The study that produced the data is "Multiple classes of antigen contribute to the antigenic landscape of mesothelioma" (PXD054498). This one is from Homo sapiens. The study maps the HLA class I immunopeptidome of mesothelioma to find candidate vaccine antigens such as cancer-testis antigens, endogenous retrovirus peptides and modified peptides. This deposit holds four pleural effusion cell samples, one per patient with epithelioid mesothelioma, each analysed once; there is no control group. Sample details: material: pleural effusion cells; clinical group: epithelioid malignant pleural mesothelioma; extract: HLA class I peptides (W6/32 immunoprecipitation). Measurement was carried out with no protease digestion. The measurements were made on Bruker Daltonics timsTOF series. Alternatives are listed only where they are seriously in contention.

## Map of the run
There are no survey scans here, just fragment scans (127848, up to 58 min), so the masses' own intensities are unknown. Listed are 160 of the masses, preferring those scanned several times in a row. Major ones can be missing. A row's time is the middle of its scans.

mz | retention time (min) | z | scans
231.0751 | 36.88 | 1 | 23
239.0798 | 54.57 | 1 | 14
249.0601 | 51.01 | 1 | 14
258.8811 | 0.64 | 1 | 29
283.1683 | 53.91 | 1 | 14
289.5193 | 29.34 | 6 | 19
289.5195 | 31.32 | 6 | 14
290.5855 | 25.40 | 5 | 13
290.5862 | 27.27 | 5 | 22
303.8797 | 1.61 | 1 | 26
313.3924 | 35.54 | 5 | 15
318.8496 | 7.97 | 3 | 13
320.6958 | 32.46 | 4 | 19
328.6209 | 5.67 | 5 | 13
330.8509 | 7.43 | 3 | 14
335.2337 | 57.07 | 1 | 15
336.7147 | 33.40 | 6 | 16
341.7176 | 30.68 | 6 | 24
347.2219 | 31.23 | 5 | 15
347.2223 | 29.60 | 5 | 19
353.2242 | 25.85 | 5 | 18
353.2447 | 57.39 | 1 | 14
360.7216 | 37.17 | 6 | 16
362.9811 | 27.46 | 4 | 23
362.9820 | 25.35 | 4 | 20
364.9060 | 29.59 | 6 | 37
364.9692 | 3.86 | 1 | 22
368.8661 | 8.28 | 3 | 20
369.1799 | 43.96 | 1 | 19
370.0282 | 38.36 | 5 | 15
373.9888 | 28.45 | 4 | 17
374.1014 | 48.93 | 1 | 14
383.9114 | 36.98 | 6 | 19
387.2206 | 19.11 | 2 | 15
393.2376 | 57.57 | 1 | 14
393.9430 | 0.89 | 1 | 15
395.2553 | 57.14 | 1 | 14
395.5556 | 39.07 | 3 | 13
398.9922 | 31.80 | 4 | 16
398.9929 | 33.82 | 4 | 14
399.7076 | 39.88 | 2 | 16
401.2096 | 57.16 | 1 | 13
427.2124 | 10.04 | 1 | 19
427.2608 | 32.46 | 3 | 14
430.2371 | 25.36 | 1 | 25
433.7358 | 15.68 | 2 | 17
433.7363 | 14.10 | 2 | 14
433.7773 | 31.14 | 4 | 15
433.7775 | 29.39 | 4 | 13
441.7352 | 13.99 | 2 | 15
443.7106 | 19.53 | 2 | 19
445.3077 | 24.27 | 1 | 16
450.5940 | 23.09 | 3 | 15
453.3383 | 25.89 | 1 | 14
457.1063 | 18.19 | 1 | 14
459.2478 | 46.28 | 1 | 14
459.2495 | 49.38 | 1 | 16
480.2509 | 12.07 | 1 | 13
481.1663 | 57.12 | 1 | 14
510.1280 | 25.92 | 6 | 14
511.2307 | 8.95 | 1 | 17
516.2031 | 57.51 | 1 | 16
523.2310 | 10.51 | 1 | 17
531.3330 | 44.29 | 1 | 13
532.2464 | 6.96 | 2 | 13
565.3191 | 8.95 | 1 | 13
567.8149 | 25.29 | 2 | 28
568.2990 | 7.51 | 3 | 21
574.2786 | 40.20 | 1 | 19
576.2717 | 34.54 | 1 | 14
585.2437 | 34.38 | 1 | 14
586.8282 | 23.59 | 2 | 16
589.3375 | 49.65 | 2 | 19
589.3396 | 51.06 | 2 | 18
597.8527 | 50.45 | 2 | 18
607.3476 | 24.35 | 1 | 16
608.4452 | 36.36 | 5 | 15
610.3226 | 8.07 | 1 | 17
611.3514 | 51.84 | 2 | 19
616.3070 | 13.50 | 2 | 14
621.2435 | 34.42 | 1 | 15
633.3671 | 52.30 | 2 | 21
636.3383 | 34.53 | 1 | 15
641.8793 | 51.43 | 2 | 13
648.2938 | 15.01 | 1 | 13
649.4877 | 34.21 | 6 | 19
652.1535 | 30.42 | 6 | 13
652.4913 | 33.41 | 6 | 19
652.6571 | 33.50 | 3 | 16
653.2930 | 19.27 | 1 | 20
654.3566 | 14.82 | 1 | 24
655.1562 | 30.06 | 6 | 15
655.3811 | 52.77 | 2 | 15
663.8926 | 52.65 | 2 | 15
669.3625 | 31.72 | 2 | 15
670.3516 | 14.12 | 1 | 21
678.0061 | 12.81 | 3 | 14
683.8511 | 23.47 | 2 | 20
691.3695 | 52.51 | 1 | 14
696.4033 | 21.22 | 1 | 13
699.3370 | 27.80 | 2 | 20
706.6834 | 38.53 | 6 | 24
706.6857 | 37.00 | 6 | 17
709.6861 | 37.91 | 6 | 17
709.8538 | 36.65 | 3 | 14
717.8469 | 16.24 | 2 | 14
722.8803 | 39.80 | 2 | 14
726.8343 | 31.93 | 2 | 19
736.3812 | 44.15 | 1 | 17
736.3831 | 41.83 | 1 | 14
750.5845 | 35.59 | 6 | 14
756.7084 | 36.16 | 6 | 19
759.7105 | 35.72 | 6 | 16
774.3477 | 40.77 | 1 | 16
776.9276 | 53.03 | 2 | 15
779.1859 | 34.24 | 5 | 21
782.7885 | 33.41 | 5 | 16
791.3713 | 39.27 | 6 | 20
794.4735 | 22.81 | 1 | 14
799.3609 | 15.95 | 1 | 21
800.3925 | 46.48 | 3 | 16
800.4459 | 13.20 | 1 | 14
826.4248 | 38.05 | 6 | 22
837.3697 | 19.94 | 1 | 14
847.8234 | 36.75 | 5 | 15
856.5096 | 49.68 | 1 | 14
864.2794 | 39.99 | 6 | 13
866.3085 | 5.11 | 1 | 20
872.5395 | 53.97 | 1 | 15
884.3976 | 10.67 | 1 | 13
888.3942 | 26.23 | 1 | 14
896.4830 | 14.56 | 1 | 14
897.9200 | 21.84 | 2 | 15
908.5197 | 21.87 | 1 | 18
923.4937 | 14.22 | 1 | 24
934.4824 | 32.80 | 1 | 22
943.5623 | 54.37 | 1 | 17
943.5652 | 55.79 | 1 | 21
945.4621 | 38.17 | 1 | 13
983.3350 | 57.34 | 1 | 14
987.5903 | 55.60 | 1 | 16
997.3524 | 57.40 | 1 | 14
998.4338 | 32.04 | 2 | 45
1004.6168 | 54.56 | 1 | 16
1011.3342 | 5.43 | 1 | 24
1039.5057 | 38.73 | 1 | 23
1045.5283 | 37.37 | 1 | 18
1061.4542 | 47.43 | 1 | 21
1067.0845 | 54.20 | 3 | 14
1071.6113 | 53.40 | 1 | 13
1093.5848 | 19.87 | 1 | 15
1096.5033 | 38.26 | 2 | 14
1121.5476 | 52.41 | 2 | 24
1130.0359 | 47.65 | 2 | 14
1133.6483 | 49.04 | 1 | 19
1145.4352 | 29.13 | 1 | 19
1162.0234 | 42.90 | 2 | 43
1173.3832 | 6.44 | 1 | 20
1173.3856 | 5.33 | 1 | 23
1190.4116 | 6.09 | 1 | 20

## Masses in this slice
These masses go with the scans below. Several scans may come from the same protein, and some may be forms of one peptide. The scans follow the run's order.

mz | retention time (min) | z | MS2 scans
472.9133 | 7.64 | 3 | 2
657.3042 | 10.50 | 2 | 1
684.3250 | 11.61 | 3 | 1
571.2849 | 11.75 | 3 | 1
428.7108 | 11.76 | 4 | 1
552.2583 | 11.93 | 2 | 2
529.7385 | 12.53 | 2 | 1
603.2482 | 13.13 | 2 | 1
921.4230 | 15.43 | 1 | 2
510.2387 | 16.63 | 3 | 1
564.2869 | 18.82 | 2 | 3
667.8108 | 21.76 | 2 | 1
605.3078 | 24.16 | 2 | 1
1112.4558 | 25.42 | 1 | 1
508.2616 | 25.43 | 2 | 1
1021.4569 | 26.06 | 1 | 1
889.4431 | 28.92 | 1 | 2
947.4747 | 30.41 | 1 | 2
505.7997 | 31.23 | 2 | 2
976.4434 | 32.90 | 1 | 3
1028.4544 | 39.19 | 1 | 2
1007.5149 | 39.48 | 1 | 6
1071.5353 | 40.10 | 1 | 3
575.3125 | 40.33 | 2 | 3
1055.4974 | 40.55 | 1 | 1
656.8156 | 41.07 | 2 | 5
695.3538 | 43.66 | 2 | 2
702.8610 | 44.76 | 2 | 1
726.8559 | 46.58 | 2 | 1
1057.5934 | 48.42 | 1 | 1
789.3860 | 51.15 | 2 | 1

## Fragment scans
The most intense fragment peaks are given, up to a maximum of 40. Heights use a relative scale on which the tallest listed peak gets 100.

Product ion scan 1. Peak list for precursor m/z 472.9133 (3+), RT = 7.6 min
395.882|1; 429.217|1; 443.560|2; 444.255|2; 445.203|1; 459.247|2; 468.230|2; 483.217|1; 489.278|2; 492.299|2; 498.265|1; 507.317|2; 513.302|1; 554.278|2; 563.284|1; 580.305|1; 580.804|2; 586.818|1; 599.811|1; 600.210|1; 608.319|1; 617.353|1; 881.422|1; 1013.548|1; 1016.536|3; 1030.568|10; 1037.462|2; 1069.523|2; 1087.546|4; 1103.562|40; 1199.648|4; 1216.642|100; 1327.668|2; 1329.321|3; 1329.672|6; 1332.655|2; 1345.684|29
Peak labels: [(617.35, "y4"), (444.26, "y6^2 +NR"), (1016.54, "y7 +E"), (1103.56, "y8 +S"), (1216.64, "y9 +I"), (1345.68, "y10 +E"), (1199.65, "y9-NH3"), (599.81, "y9-H2O^2"), (1327.67, "y10-H2O")]
Potential peptides: {"AEISENRKRQW": "99%"}
Protein: Splicing regulator SDE2 (SDE2, Q6IQ49)

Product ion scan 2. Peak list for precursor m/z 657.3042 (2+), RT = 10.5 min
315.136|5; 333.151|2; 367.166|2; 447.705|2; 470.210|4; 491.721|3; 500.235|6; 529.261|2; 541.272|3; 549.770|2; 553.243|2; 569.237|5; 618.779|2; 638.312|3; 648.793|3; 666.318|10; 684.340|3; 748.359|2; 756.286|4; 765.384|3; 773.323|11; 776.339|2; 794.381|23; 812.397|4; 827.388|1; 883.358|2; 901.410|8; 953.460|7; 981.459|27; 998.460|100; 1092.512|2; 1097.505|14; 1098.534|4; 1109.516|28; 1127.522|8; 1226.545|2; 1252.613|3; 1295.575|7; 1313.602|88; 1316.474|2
Peak labels: [(333.15, "y2 +QW"), (470.21, "y3 +H"), (773.32, "y6 +DST"), (901.41, "y7 +K"), (998.46, "y8 +P"), (1097.51, "y9 +V"), (1226.55, "y10 +E"), (981.46, "b9"), (1109.52, "b10 +Q"), (553.24, "y4-H2O"), (756.29, "y6-NH3"), (638.31, "b6-H2O"), (827.39, "b8-NH3"), (1092.51, "b10-NH3"), (953.46, "a9"), (648.79, "precursor-NH3^2"), (1313.60, "precursor"), (367.17, "internal THQ"), (529.26, "internal PKDST"), (666.32, "internal PKDSTH")]
Potential peptides: {"SEVPKDSTHQW": "99%"}
Protein: Cyclic AMP-responsive element-binding protein 3 (CREB3, O43889)

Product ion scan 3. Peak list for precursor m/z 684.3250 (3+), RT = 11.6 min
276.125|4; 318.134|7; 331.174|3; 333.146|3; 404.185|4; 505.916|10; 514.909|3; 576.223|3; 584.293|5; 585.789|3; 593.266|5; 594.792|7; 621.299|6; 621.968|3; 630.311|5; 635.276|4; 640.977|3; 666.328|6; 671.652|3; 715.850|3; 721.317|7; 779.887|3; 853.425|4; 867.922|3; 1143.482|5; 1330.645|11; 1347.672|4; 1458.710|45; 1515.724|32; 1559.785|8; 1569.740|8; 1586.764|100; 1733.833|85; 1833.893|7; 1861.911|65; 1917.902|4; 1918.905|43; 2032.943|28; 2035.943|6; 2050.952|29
Peak labels: [(318.13, "y3 +QGN"), (593.27, "y6 +GAF"), (721.32, "y7 +Q"), (331.17, "b3 +SSR"), (594.79, "b11^2"), (630.31, "b12^2 +A"), (1330.65, "b13 +A"), (1458.71, "b14 +Q"), (1515.72, "b15 +G"), (1586.76, "b16 +A"), (1733.83, "b17 +F"), (1861.91, "b18 +Q"), (1918.91, "b19 +G"), (585.79, "b11-H2O^2"), (621.30, "b12-H2O^2"), (1569.74, "b16-NH3"), (1833.89, "a18"), (2050.95, "precursor"), (404.19, "internal QGAF")]
Potential peptides: {"SSRTFHRAASSAAQGAFQGN": "99%"}
Protein: Secretory carrier-associated membrane protein 2 (SCAMP2, O15127)

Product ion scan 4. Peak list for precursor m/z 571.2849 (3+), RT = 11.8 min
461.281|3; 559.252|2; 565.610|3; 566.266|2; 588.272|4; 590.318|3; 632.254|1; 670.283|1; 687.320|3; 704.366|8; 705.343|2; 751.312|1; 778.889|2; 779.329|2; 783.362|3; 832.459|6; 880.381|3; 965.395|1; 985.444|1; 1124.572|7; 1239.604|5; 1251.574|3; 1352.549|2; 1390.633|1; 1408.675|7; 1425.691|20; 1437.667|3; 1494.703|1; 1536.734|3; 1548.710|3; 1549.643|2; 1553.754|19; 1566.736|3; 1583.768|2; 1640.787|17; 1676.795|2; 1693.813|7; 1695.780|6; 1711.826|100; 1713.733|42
Peak labels: [(461.28, "y3 +WKK"), (590.32, "y4 +E"), (704.37, "y5 +N"), (832.46, "y6 +K"), (1124.57, "y8 +YE"), (1239.60, "y9 +D"), (1425.69, "y10 +W"), (1553.75, "y11 +K"), (1640.79, "y12 +S"), (588.27, "b5"), (751.31, "b6 +Y"), (880.38, "b7 +E"), (1251.57, "b10 +KNE"), (1437.67, "b11 +W"), (783.36, "b12^2 +K"), (687.32, "y5-NH3"), (1408.68, "y10-NH3"), (1536.73, "y11-NH3"), (1548.71, "b12-NH3"), (565.61, "precursor-NH3^3"), (1711.83, "precursor")]
Potential peptides: {"ASKWDYEKNEWKK": "99%"}
Protein: Cytochrome c oxidase subunit 4 isoform 1, mitochondrial (COX4I1, P13073)

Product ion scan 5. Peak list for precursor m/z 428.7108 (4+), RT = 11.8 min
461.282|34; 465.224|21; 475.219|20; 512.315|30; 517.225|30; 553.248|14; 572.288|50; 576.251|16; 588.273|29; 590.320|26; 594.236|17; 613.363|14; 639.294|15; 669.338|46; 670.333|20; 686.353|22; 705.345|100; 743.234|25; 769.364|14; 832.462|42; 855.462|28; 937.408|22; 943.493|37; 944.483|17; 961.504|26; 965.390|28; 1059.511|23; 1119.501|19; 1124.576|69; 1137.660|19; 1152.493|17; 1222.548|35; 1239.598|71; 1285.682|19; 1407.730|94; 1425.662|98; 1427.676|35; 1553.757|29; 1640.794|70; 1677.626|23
Same neutral mass as scan 4, at another charge and at about the same time. Recurring here: scan 4's y3, y4, y6, y8, y9, y10, y11 and y12.
Peak labels: [(461.28, "y3 +WKK"), (590.32, "y4 +E"), (832.46, "y6 +KN"), (961.50, "y7 +E"), (1124.58, "y8 +Y"), (1239.60, "y9 +D"), (1425.66, "y10 +W"), (1553.76, "y11 +K"), (1640.79, "y12 +S"), (588.27, "b5"), (686.35, "y5-H2O"), (943.49, "y7-H2O"), (944.48, "y7-NH3"), (1222.55, "y9-NH3"), (553.25, "b9-NH3^2")]
Potential peptides: {"ASKWDYEKNEWKK": "99%"}
Protein: Cytochrome c oxidase subunit 4 isoform 1, mitochondrial (COX4I1, P13073)

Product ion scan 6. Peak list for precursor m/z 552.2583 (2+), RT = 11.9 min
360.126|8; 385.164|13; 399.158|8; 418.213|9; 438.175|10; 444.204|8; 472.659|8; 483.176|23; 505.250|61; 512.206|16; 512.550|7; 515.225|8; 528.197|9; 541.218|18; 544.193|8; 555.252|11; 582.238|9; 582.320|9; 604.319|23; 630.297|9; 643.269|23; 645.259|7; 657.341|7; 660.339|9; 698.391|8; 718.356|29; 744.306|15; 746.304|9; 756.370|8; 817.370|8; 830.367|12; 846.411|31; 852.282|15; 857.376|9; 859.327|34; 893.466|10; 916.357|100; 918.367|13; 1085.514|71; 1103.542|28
Peak labels: [(418.21, "y3 +GRW"), (505.25, "y4 +S"), (604.32, "y5 +V"), (718.36, "y6 +N"), (846.41, "y7 +Q"), (483.18, "b4-NH3"), (582.24, "b5-NH3")]
Potential peptides: {"QEQNVSGRW": "99%"}
Protein: Gamma-interferon-inducible lysosomal thiol reductase (IFI30, P13284)

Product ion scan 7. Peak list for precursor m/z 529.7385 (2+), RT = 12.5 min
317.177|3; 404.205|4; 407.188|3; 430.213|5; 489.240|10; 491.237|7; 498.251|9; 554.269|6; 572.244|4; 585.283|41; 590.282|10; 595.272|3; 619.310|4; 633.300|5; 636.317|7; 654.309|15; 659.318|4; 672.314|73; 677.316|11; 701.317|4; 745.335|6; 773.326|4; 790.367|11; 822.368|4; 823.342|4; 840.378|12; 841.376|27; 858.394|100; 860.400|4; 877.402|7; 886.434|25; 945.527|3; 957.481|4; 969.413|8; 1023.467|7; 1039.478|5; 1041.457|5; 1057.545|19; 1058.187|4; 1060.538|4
Peak labels: [(498.25, "y4"), (585.28, "y5 +S"), (672.31, "y6 +S"), (858.39, "y7 +W"), (790.37, "b7"), (877.40, "b8 +S"), (654.31, "y6-H2O"), (840.38, "y7-H2O"), (317.18, "internal SKT"), (404.21, "internal SSKT"), (489.24, "internal WSSK")]
Potential peptides: {"AEWSSKTSY": "99%"}
Protein: Trichoplein keratin filament-binding protein (TCHP, Q9BT92)

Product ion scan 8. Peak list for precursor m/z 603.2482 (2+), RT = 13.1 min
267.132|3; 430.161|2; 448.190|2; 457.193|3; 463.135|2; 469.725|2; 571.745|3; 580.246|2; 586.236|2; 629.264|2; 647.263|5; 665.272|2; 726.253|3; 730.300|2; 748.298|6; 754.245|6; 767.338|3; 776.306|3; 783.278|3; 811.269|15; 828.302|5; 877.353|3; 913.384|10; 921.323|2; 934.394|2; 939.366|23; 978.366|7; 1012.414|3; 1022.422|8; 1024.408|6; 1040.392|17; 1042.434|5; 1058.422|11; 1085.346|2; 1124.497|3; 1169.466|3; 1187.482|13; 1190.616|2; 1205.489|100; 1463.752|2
Peak labels: [(267.13, "y2 +TF"), (754.25, "b7"), (811.27, "b8 +G"), (939.37, "b9 +K"), (1040.39, "b10 +T"), (726.25, "a7"), (783.28, "a8"), (1012.41, "a10"), (1205.49, "precursor")]
Potential peptides: {"PYTCGECGKTF": "60%", "GDKEEDHAGTF": "5%"}
More than one sequence is compatible with the scan.
Protein: Zinc finger protein 721 (ZNF721, Q8TF20), if the peptide is right

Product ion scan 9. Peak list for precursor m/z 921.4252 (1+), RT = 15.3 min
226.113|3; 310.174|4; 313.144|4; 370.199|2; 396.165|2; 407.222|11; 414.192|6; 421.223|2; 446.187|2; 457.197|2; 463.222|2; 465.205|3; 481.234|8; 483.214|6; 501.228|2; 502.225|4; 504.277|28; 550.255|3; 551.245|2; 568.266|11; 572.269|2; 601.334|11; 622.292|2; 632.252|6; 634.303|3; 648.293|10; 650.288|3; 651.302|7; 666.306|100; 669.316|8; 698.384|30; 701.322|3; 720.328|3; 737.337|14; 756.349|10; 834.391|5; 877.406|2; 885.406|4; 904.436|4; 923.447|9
Peak labels: [(666.31, "y6"), (737.34, "y7 +A"), (834.39, "y8 +P"), (481.23, "b5"), (568.27, "b6 +S"), (669.32, "b7 +T"), (756.35, "b8 +S"), (648.29, "y6-H2O"), (720.33, "y7-NH3"), (463.22, "b5-H2O"), (550.26, "b6-H2O"), (551.25, "b6-NH3"), (651.30, "b7-H2O"), (226.11, "internal PQ"), (313.14, "internal PQS"), (414.19, "internal PQST"), (501.23, "internal PQSTS")]
Potential peptides: {"SPAPQSTSF": "99%"}
Protein: Envoplakin (EVPL, Q92817)

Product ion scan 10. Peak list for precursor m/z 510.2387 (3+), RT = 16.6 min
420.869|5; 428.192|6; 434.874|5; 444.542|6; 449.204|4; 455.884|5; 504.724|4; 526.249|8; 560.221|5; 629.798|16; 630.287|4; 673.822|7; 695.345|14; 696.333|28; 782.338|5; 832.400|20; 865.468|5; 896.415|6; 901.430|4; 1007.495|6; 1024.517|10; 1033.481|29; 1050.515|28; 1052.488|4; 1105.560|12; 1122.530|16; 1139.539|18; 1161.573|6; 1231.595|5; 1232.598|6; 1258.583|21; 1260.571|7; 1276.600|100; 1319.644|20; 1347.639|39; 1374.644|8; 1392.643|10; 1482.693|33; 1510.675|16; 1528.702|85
Peak labels: [(696.33, "y11^2"), (832.40, "b6"), (1033.48, "b8 +SN"), (1161.57, "b9 +K"), (1276.60, "b10 +D"), (1347.64, "b11 +A"), (901.43, "b7-H2O"), (1258.58, "b10-H2O"), (629.80, "b10-H2O^2"), (630.29, "b10-NH3^2"), (1319.64, "a11"), (1528.70, "precursor")]
Potential peptides: {"HLRYFDSNKDAY": "99%"}
Protein: Arf-GAP with Rho-GAP domain, ANK repeat and PH domain-containing protein 1 (ARAP1, Q96P48)

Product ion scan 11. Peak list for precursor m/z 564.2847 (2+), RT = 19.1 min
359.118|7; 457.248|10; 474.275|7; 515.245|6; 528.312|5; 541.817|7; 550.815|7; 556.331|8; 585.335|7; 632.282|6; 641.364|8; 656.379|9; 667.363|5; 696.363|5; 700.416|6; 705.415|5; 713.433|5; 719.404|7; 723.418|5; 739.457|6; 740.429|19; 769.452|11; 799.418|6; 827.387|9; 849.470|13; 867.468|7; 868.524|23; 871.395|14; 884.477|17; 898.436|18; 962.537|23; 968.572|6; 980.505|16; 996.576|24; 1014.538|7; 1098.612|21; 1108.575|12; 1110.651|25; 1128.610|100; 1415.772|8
Peak labels: [(457.25, "y3 +KYF"), (585.34, "y4 +K"), (656.38, "y5 +A"), (769.45, "y6 +L"), (884.48, "y7 +D"), (359.12, "b3 +NED"), (799.42, "b7"), (867.47, "y7-NH3")]
Potential peptides: {"NEDLAKKYF": "90%"}
Protein: SNF-related serine/threonine-protein kinase (SNRK, Q9NRH2)

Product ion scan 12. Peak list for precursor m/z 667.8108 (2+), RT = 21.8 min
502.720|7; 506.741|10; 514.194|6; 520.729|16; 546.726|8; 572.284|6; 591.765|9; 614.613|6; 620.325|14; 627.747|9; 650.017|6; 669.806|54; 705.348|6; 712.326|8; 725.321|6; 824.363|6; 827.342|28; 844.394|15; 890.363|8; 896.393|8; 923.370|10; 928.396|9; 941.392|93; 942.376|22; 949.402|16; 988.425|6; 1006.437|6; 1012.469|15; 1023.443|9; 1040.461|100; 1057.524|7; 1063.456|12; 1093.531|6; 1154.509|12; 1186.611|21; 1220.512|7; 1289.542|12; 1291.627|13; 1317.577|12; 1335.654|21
Peak labels: [(712.33, "b7"), (827.34, "b8 +D"), (941.39, "b9 +N"), (1040.46, "b10 +V"), (520.73, "b10^2"), (705.35, "y6-NH3"), (923.37, "b9-H2O"), (1023.44, "b10-NH3"), (1012.47, "a10")]
Potential peptides: {"SEHGTTVDNVLY": "85%"}
Protein: PHD finger protein 12 (PHF12, Q96QT6)

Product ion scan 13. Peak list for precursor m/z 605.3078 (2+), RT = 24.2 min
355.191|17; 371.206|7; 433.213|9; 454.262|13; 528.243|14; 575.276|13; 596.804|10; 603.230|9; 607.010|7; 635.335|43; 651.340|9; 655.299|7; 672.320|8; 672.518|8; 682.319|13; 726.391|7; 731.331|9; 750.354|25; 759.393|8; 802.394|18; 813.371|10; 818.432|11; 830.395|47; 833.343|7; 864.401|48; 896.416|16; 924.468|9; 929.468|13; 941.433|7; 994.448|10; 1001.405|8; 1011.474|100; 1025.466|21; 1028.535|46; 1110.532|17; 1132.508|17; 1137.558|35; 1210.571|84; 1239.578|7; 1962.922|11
Peak labels: [(635.34, "y5"), (750.35, "y6 +D"), (864.40, "y7 +N"), (1011.47, "y8 +F"), (1110.53, "y9 +V"), (575.28, "b5"), (672.32, "b6 +P"), (929.47, "b8 +EK"), (1028.54, "b9 +V"), (994.45, "y8-NH3"), (655.30, "b6-NH3"), (596.80, "precursor-NH3^2"), (355.19, "internal PEK"), (454.26, "internal PEKV")]
Potential peptides: {"VVFNDPEKVY": "99%"}
Protein: Thioredoxin-interacting protein (TXNIP, Q9H3M7)

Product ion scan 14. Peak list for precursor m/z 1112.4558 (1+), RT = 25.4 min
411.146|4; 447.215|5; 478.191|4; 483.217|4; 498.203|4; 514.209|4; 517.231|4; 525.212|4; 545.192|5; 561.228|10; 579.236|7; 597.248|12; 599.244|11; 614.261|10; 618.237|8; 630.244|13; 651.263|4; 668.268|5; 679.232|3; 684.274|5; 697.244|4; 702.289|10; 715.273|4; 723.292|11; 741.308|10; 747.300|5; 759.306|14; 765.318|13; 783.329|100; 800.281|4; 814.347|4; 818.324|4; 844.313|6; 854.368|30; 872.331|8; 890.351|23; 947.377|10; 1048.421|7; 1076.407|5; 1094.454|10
Peak labels: [(498.20, "y5"), (599.24, "y6 +T"), (783.33, "y8 +PS"), (854.37, "y9 +A"), (514.21, "b5"), (702.29, "b7 +TS"), (759.31, "b8 +G"), (890.35, "b9 +M"), (947.38, "b10 +G"), (668.27, "y7-H2O"), (765.32, "y8-H2O"), (597.25, "b6-H2O"), (684.27, "b7-H2O"), (741.31, "b8-H2O"), (872.33, "b9-H2O"), (1094.45, "precursor-H2O"), (561.23, "internal PSTSGM")]
Potential peptides: {"EEAPSTSGMGF": "99%"}
Protein: Splicing regulator SDE2 (SDE2, Q6IQ49)

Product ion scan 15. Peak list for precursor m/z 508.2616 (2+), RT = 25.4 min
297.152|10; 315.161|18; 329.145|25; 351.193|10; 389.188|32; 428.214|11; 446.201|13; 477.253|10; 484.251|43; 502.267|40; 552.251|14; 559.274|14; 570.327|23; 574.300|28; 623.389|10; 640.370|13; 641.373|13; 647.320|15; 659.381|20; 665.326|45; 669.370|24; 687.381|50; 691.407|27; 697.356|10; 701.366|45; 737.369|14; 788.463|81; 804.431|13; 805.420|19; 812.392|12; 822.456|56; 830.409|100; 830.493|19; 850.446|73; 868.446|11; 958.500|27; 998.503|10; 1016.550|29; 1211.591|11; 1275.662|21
Peak labels: [(329.15, "y2 +YF"), (570.33, "y4 +KL"), (701.37, "y5 +M"), (351.19, "y5^2"), (830.41, "y6 +E"), (958.50, "y7 +K"), (315.16, "b3 +GKE"), (446.20, "b4 +M"), (574.30, "b5 +K"), (687.38, "b6 +L"), (850.45, "b7 +Y"), (812.39, "y6-H2O"), (297.15, "b3-H2O"), (669.37, "b6-H2O"), (659.38, "a6"), (822.46, "a7"), (389.19, "internal KEM"), (502.27, "internal EMKL")]
Potential peptides: {"GKEMKLYF": "99%"}
Protein: Calcipressin-1 (RCAN1, P53805)

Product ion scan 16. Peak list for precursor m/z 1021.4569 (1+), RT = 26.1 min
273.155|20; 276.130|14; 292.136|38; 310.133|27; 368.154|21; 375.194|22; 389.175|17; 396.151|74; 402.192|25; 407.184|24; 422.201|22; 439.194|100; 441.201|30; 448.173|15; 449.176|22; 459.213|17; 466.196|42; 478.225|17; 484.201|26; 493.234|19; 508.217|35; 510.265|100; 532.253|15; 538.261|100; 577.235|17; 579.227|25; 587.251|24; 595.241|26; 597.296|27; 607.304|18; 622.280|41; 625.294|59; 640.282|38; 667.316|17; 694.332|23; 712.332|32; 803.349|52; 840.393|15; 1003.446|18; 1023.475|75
Peak labels: [(310.13, "y2 +QY"), (484.20, "y4 +SS"), (640.28, "y6 +GV"), (803.35, "y7 +Y"), (439.19, "b4"), (538.26, "b5 +V"), (625.29, "b6 +S"), (712.33, "b7 +S"), (840.39, "b8 +Q"), (466.20, "y4-H2O"), (622.28, "y6-H2O"), (510.27, "a5"), (597.30, "a6"), (1003.45, "precursor-H2O"), (368.15, "internal FYG"), (402.19, "internal VSSQ"), (407.18, "internal YGVS")]
Potential peptides: {"AFYGVSSQY": "99%"}
Protein: Transcriptional enhancer factor TEF-5 (TEAD3, Q99594)

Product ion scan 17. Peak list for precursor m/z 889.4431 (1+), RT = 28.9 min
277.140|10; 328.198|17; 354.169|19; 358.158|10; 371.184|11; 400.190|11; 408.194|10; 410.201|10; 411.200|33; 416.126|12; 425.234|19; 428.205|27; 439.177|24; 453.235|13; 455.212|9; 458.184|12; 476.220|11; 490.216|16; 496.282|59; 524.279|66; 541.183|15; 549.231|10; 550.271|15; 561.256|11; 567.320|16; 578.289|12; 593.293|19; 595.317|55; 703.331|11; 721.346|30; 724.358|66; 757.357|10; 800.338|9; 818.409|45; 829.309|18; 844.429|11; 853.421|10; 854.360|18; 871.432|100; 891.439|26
Peak labels: [(593.29, "y6"), (721.35, "y7 +Q"), (818.41, "y8 +P"), (354.17, "b4"), (411.20, "b5 +G"), (524.28, "b6 +L"), (595.32, "b7 +A"), (724.36, "b8 +E"), (703.33, "y7-H2O"), (578.29, "b7-NH3"), (496.28, "a6"), (567.32, "a7"), (871.43, "precursor-H2O")]
Potential peptides: {"APQGGLAEF": "99%"}
Protein: Secretory carrier-associated membrane protein 2 (SCAMP2, O15127)

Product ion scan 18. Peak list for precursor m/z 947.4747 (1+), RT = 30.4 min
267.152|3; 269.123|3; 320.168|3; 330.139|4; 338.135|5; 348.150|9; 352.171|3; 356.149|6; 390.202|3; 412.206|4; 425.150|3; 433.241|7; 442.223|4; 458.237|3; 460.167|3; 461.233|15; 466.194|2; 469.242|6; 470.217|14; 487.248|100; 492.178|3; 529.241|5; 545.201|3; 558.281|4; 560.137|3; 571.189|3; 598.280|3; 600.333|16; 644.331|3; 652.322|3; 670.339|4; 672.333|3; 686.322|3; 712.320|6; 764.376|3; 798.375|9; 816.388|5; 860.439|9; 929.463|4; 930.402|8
Peak labels: [(390.20, "y4"), (487.25, "y5 +P"), (600.33, "y6 +L"), (860.44, "y8 +PY"), (348.15, "b3 +SPY"), (461.23, "b4 +L"), (558.28, "b5 +P"), (672.33, "b6 +N"), (816.39, "b8 +GS"), (469.24, "y5-H2O"), (470.22, "y5-NH3"), (712.32, "b7-NH3"), (798.38, "b8-H2O"), (320.17, "a3"), (433.24, "a4"), (644.33, "a6"), (929.46, "precursor-H2O"), (269.12, "internal PNG"), (356.15, "internal PNGS")]
Potential peptides: {"SPYLPNGSL": "99%"}
Protein: Transcription factor 7-like 2 (TCF7L2, Q9NQB0)

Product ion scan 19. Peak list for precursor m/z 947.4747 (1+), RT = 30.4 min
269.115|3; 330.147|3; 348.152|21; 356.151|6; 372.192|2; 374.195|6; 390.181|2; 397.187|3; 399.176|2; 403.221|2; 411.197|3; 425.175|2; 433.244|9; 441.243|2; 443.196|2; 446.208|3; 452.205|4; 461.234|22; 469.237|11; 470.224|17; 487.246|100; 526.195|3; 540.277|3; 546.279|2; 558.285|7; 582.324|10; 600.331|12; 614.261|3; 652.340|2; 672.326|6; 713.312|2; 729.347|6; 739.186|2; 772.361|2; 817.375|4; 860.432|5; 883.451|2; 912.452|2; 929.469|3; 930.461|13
The same precursor as scan 18 and at about the same time. Shared peaks include that scan's b3, b4, b5, b6, y5, y6 and y8.
Peak labels: [(487.25, "y5"), (600.33, "y6 +L"), (860.43, "y8 +PY"), (348.15, "b3 +SPY"), (461.23, "b4 +L"), (558.29, "b5 +P"), (672.33, "b6 +N"), (729.35, "b7 +G"), (469.24, "y5-H2O"), (470.22, "y5-NH3"), (582.32, "y6-H2O"), (540.28, "b5-H2O"), (433.24, "a4"), (929.47, "precursor-H2O"), (356.15, "internal PNGS")]
Potential peptides: {"SPYLPNGSL": "99%"}
Protein: Transcription factor 7-like 2 (TCF7L2, Q9NQB0)

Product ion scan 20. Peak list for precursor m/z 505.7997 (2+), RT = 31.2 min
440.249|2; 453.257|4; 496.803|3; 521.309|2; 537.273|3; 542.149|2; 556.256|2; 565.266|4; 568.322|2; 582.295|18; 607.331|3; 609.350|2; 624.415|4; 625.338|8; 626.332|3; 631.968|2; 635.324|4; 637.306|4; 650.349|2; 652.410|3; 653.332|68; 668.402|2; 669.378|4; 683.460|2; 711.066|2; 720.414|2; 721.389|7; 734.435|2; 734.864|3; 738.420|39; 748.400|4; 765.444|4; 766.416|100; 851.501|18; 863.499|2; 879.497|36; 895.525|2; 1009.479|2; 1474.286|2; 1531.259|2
Peak labels: [(453.26, "b4"), (582.30, "b5 +E"), (653.33, "b6 +A"), (766.42, "b7 +L"), (879.50, "b8 +L"), (440.25, "b8^2"), (669.38, "y6-NH3"), (565.27, "b5-NH3"), (635.32, "b6-H2O"), (748.40, "b7-H2O"), (625.34, "a6"), (738.42, "a7"), (851.50, "a8"), (626.33, "a6 M+1")]
Potential peptides: {"RPAQEALLL": "99%"}
Protein: PHD finger protein 11 (PHF11, Q9UIL8)

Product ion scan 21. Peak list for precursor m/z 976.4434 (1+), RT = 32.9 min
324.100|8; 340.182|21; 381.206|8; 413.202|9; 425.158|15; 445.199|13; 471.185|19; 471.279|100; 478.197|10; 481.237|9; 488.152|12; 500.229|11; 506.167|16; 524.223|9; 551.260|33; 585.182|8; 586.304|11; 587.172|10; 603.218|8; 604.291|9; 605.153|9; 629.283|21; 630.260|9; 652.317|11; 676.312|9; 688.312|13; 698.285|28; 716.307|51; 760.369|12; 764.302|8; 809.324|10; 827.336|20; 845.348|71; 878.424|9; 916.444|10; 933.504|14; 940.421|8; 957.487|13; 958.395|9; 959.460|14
Peak labels: [(471.28, "y4"), (586.30, "y5 +D"), (760.37, "y7 +SS"), (506.17, "b5"), (603.22, "b6 +P"), (716.31, "b7 +L"), (845.35, "b8 +E"), (827.34, "b8-H2O"), (688.31, "a7"), (340.18, "internal PLE"), (413.20, "internal SDPL")]
Potential peptides: {"SESSDPLEL": "99%"}
Protein: Leukocyte immunoglobulin-like receptor subfamily B member 1 (LILRB1, Q8NHL6) (or a close relative)

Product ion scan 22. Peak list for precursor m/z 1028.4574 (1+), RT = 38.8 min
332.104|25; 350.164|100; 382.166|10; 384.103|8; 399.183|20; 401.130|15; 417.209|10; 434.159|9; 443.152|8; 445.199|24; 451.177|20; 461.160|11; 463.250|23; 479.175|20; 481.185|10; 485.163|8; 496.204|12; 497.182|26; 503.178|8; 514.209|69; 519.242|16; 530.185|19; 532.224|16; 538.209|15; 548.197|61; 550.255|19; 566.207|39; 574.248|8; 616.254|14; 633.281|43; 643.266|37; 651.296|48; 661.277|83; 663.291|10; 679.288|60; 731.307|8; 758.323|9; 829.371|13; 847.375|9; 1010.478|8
Peak labels: [(350.16, "y3 +PAY"), (463.25, "y4 +L"), (332.10, "b3 +SED"), (479.18, "b4 +F"), (566.21, "b5 +S"), (679.29, "b6 +L"), (847.38, "b8 +PA"), (461.16, "b4-H2O"), (548.20, "b5-H2O"), (661.28, "b6-H2O"), (758.32, "b7-H2O"), (829.37, "b8-H2O"), (451.18, "a4"), (538.21, "a5"), (651.30, "a6")]
Potential peptides: {"SEDFSLPAY": "99%"}
Protein: Cytochrome c oxidase subunit 4 isoform 1, mitochondrial (COX4I1, P13073)

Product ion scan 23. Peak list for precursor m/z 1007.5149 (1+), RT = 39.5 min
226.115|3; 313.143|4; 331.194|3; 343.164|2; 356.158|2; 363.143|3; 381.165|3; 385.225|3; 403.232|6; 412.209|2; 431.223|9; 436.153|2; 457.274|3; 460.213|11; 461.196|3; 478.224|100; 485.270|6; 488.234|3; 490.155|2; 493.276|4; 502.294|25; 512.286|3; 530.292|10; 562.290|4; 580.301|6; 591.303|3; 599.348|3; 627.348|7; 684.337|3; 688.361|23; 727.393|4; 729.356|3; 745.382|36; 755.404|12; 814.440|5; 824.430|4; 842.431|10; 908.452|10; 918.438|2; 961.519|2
Peak labels: [(478.22, "y4"), (591.30, "y5 +L"), (688.36, "y6 +P"), (745.38, "y7 +G"), (908.45, "y8 +Y"), (530.29, "b5"), (627.35, "b6 +P"), (755.40, "b7 +Q"), (842.43, "b8 +S"), (460.21, "y4-H2O"), (461.20, "y4-NH3"), (512.29, "b5-H2O"), (824.43, "b8-H2O"), (502.29, "a5"), (599.35, "a6"), (814.44, "a8"), (226.12, "internal PQ"), (313.14, "internal PQS"), (431.22, "internal YGPL")]
Potential peptides: {"VYGPLPQSF": "99%"}
Protein: Cytochrome c oxidase subunit 4 isoform 1, mitochondrial (COX4I1, P13073)

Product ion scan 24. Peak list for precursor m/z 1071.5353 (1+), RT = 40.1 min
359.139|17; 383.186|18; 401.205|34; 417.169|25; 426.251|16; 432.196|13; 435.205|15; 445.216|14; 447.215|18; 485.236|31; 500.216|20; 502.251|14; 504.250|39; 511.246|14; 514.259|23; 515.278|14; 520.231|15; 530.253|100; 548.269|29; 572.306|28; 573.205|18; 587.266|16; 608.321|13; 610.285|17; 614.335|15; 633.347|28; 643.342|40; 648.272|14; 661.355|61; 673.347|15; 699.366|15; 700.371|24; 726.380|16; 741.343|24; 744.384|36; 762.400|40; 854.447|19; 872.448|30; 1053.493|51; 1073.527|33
Peak labels: [(447.22, "b4"), (548.27, "b5 +T"), (661.36, "b6 +L"), (762.40, "b7 +T"), (530.25, "b5-H2O"), (643.34, "b6-H2O"), (744.38, "b7-H2O"), (872.45, "b8-H2O"), (1053.49, "precursor-H2O"), (401.21, "internal DATL")]
Potential peptides: {"LFDATLTQY": "99%"}
Protein: Tetratricopeptide repeat protein 38 (TTC38, Q5R3I4)

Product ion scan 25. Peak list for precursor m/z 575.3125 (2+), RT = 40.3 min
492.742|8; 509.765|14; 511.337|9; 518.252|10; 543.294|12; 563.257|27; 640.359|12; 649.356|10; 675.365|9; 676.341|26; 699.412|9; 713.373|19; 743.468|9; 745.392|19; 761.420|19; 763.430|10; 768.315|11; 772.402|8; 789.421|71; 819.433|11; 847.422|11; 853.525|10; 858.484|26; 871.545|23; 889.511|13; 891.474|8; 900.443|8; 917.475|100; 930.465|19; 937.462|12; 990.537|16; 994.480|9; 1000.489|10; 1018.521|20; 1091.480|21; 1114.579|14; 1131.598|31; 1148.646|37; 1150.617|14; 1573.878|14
Peak labels: [(743.47, "y6"), (871.55, "y7 +Q"), (563.26, "b4"), (676.34, "b5 +L"), (789.42, "b6 +L"), (917.48, "b7 +Q"), (1018.52, "b8 +T"), (509.77, "b8^2"), (853.53, "y7-H2O"), (772.40, "b6-NH3"), (900.44, "b7-NH3"), (1000.49, "b8-H2O"), (761.42, "a6"), (990.54, "a8"), (511.34, "internal QRLL")]
Potential peptides: {"DYQRLLQTI": "99%"}
Protein: ZZ-type zinc finger-containing protein 3 (ZZZ3, Q8IYH5)

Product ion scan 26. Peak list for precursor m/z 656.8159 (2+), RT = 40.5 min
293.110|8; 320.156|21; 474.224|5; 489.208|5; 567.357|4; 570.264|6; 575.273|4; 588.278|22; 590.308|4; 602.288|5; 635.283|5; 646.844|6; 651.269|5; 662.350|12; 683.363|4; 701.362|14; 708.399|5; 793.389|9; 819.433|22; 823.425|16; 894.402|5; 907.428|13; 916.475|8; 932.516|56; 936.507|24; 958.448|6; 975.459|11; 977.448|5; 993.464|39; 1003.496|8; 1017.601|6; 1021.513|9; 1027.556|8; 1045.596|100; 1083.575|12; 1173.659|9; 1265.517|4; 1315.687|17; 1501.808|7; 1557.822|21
Peak labels: [(320.16, "y3 +PGF"), (662.35, "y6 +DKV"), (793.39, "y7 +M"), (907.43, "y8 +N"), (293.11, "b2 +EY"), (651.27, "b5 +LNM"), (894.40, "b7 +DK"), (993.46, "b8 +V"), (1003.50, "y9-NH3"), (975.46, "b8-H2O"), (489.21, "internal NMDK")]
Potential peptides: {"EYLNMDKVPGF": "99%"}
Protein: Nucleolar pre-ribosomal-associated protein 1 (URB1, O60287)

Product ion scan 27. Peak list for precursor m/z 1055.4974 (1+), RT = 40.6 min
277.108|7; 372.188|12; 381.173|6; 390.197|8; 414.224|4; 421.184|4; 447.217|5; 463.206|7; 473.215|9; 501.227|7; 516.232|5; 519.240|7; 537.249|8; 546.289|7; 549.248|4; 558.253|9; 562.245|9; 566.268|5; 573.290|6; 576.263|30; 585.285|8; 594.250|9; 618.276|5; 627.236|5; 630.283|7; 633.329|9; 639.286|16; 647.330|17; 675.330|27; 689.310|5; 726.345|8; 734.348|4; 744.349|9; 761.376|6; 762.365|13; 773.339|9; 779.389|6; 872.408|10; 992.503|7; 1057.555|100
Peak labels: [(381.17, "y3 +SQF"), (537.25, "y5 +GV"), (779.39, "y7 +IE"), (277.11, "b2 +EF"), (390.20, "b3 +I"), (519.24, "b4 +E"), (576.26, "b5 +G"), (675.33, "b6 +V"), (762.37, "b7 +S"), (463.21, "y4-NH3"), (761.38, "y7-H2O"), (501.23, "b4-H2O"), (558.25, "b5-H2O"), (744.35, "b7-H2O"), (872.41, "b8-H2O"), (647.33, "a6"), (372.19, "internal GVSQ"), (447.22, "internal FIEG")]
Potential peptides: {"EFIEGVSQF": "99%"}
Protein: Calcineurin subunit B type 1 (PPP3R1, P63098)

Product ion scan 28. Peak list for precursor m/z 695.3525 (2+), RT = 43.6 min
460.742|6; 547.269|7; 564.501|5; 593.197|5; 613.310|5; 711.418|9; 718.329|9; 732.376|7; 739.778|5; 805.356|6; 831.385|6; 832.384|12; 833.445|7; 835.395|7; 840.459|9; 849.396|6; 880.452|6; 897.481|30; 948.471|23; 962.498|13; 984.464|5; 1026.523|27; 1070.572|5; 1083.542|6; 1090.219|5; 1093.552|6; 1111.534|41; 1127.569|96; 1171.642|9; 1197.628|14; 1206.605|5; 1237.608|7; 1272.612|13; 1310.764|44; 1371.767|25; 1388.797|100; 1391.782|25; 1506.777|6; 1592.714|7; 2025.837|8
Peak labels: [(711.42, "y5"), (840.46, "y6 +E"), (897.48, "y7 +G"), (1026.52, "y8 +E"), (1127.57, "y9 +T"), (835.40, "b7"), (948.47, "b8 +L"), (1111.53, "b9 +Y"), (880.45, "y7-NH3"), (1272.61, "y10-H2O"), (547.27, "b9-H2O^2"), (1206.61, "b10-H2O"), (1083.54, "a9")]
Potential peptides: {"VYTEGERLYLF": "99%"}
Protein: Arf-GAP with Rho-GAP domain, ANK repeat and PH domain-containing protein 1 (ARAP1, Q96P48)

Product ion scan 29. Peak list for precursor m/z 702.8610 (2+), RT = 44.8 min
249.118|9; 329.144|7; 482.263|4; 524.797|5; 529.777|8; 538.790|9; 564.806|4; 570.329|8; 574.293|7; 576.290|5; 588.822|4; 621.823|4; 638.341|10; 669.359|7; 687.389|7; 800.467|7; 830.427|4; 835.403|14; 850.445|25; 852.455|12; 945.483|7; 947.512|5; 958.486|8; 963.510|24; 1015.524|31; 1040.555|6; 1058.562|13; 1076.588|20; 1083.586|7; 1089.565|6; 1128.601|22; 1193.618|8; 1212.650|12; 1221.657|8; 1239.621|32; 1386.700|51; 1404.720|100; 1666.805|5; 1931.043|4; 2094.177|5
Relative to scan 15, the neutral mass is about 389.20 Da heavier. Recurring here: scan 15's y2, y4, y6 and y7. Shifted by that mass: scan 15's b4 to 835.40 (b7 here), b5 to 963.51 (b8 here), b6 to 1076.59 (b9 here), b7 to 1239.62 (b10 here).
Peak labels: [(329.14, "y2 +YF"), (570.33, "y4 +KL"), (830.43, "y6 +EM"), (958.49, "y7 +K"), (1015.52, "y8 +G"), (1128.60, "y9 +L"), (564.81, "y9^2"), (638.34, "y10^2 +F"), (835.40, "b7"), (963.51, "b8 +K"), (482.26, "b8^2"), (1076.59, "b9 +L"), (538.79, "b9^2"), (1239.62, "b10 +Y"), (945.48, "b8-H2O"), (1058.56, "b9-H2O"), (529.78, "b9-H2O^2"), (1221.66, "b10-H2O"), (249.12, "a2"), (1404.72, "precursor")]
Potential peptides: {"EFLGKEMKLYF": "99%"}
Protein: Calcipressin-1 (RCAN1, P53805)

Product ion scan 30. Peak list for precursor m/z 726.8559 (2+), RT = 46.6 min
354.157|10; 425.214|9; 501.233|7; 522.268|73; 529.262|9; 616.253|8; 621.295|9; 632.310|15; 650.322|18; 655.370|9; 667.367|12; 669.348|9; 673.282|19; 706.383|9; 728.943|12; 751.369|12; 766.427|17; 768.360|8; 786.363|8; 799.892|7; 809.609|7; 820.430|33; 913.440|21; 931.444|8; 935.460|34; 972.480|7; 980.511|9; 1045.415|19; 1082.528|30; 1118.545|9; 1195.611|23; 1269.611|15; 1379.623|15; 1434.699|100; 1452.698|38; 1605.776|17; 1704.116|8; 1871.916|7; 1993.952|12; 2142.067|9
Peak labels: [(425.21, "y3 +KMF"), (522.27, "y4 +P"), (650.32, "y5 +Q"), (820.43, "y7 +GI"), (935.46, "y8 +D"), (1082.53, "y9 +F"), (1195.61, "y10 +I"), (931.44, "b8"), (354.16, "b3-NH3"), (501.23, "b4-NH3"), (616.25, "b5-NH3"), (673.28, "b6-NH3"), (786.36, "b7-NH3"), (913.44, "b8-H2O"), (1269.61, "b11-H2O"), (1452.70, "precursor")]
Potential peptides: {"QEIFDGIQPKMF": "99%"}
Protein: Exportin-2 (CSE1L, P55060)

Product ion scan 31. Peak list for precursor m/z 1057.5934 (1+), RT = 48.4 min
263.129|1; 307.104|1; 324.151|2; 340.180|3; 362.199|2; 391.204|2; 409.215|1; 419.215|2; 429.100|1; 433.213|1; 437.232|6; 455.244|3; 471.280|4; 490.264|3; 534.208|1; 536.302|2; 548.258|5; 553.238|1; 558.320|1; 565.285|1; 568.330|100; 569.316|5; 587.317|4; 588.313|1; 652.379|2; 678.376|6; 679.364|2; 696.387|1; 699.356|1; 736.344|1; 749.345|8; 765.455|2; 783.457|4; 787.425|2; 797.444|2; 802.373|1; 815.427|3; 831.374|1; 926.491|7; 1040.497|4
Peak labels: [(471.28, "y4"), (568.33, "y5 +P"), (696.39, "y6 +Q"), (263.13, "b2 +VY"), (362.20, "b3 +V"), (490.26, "b4 +Q"), (587.32, "b5 +P"), (797.44, "b7 +PL"), (926.49, "b8 +E"), (678.38, "y6-H2O"), (679.36, "y6-NH3"), (569.32, "b5-H2O"), (340.18, "internal PLE"), (437.23, "internal PPLE"), (588.31, "b5 M+1")]
Potential peptides: {"VYVQPPLEL": "99%"}
Protein: Protein PTHB1 (BBS9, Q3SYG4)

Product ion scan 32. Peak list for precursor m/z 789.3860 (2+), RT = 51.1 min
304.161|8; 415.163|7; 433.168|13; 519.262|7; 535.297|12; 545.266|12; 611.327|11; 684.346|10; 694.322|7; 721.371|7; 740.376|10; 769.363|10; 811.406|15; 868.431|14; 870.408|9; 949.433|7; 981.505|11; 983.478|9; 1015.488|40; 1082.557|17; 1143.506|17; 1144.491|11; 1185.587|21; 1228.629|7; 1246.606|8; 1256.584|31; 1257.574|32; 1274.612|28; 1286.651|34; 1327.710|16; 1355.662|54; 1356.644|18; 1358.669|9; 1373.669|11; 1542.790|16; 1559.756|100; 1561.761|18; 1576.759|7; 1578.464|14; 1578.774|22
Peak labels: [(304.16, "y2 +VW"), (611.33, "y5 +HGL"), (868.43, "y7 +EQ"), (1015.49, "y8 +F"), (1185.59, "y10 +GL"), (1286.65, "y11 +T"), (1274.61, "b11"), (1373.67, "b12 +V"), (433.17, "b4-NH3"), (545.27, "b5-H2O"), (949.43, "b8-H2O"), (1143.51, "b10-H2O"), (1144.49, "b10-NH3"), (1256.58, "b11-H2O"), (1257.57, "b11-NH3"), (1355.66, "b12-H2O"), (1356.64, "b12-NH3"), (1246.61, "a11")]
Potential peptides: {"QYTGLFEQHGLVW": "99%"}
Protein: Arf-GAP with Rho-GAP domain, ANK repeat and PH domain-containing protein 1 (ARAP1, Q96P48)

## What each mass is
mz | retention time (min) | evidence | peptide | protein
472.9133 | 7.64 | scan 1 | AEISENRKRQW | SDE2
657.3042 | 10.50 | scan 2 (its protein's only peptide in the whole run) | SEVPKDSTHQW | CREB3 (rests on one peptide)
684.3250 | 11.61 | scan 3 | SSRTFHRAASSAAQGAFQGN | SCAMP2
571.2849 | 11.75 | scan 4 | ASKWDYEKNEWKK | COX4I1
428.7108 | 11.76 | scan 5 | ASKWDYEKNEWKK | COX4I1
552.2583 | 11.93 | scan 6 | QEQNVSGRW | IFI30
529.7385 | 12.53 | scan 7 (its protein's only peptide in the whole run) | AEWSSKTSY | TCHP (rests on one peptide)
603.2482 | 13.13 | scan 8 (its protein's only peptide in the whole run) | PYTCGECGKTF (uncertain) | ZNF721, if the peptide is right (rests on one peptide)
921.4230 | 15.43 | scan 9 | SPAPQSTSF | EVPL
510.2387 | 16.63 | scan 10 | HLRYFDSNKDAY | ARAP1
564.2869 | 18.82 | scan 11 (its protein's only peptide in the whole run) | NEDLAKKYF | SNRK (rests on one peptide)
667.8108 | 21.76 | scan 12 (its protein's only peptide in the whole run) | SEHGTTVDNVLY | PHF12 (rests on one peptide)
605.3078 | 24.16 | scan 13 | VVFNDPEKVY | TXNIP
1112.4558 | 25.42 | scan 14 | EEAPSTSGMGF | SDE2
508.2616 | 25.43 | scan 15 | GKEMKLYF | RCAN1
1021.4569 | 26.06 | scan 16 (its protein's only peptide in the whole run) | AFYGVSSQY | TEAD3 (rests on one peptide)
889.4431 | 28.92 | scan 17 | APQGGLAEF | SCAMP2
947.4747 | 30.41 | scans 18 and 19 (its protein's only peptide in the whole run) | SPYLPNGSL | TCF7L2 (rests on one peptide)
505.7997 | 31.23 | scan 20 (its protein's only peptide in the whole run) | RPAQEALLL | PHF11 (rests on one peptide)
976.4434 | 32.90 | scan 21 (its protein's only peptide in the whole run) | SESSDPLEL | LILRB1 (or a close relative) (rests on one peptide)
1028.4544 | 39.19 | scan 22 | SEDFSLPAY | COX4I1
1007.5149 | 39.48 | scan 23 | VYGPLPQSF | COX4I1
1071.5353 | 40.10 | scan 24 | LFDATLTQY | TTC38
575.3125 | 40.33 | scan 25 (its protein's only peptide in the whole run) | DYQRLLQTI | ZZZ3 (rests on one peptide)
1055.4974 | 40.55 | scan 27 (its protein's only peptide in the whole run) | EFIEGVSQF | PPP3R1 (rests on one peptide)
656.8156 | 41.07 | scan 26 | EYLNMDKVPGF | URB1
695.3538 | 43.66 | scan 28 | VYTEGERLYLF | ARAP1
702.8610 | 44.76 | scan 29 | EFLGKEMKLYF | RCAN1
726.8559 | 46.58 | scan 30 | QEIFDGIQPKMF | CSE1L
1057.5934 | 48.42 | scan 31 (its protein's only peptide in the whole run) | VYVQPPLEL | BBS9 (rests on one peptide)
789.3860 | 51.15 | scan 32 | QYTGLFEQHGLVW | ARAP1

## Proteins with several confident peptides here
- Scans 1 and 14: 2 peptides of Splicing regulator SDE2 (SDE2, Q6IQ49). These scans cover residues 185-195 and 236-246 of its 451 residues.
- Scans 3 and 17: 2 peptides of Secretory carrier-associated membrane protein 2 (SCAMP2, O15127). These scans cover residues 29-37 and 310-329 of its 329 residues.
- Scans 4, 5, 22 and 23: 3 peptides of Cytochrome c oxidase subunit 4 isoform 1, mitochondrial (COX4I1, P13073). These scans cover residues 30-38, 125-133 and 157-169 of its 169 residues.
- Scans 10, 28 and 32: 3 peptides of Arf-GAP with Rho-GAP domain, ANK repeat and PH domain-containing protein 1 (ARAP1, Q96P48). These scans cover residues 22-34, 356-367 and 820-830 of its 1450 residues.
- Scans 15 and 29: 2 peptides of Calcipressin-1 (RCAN1, P53805). These scans cover residues 130-140 of its 252 residues.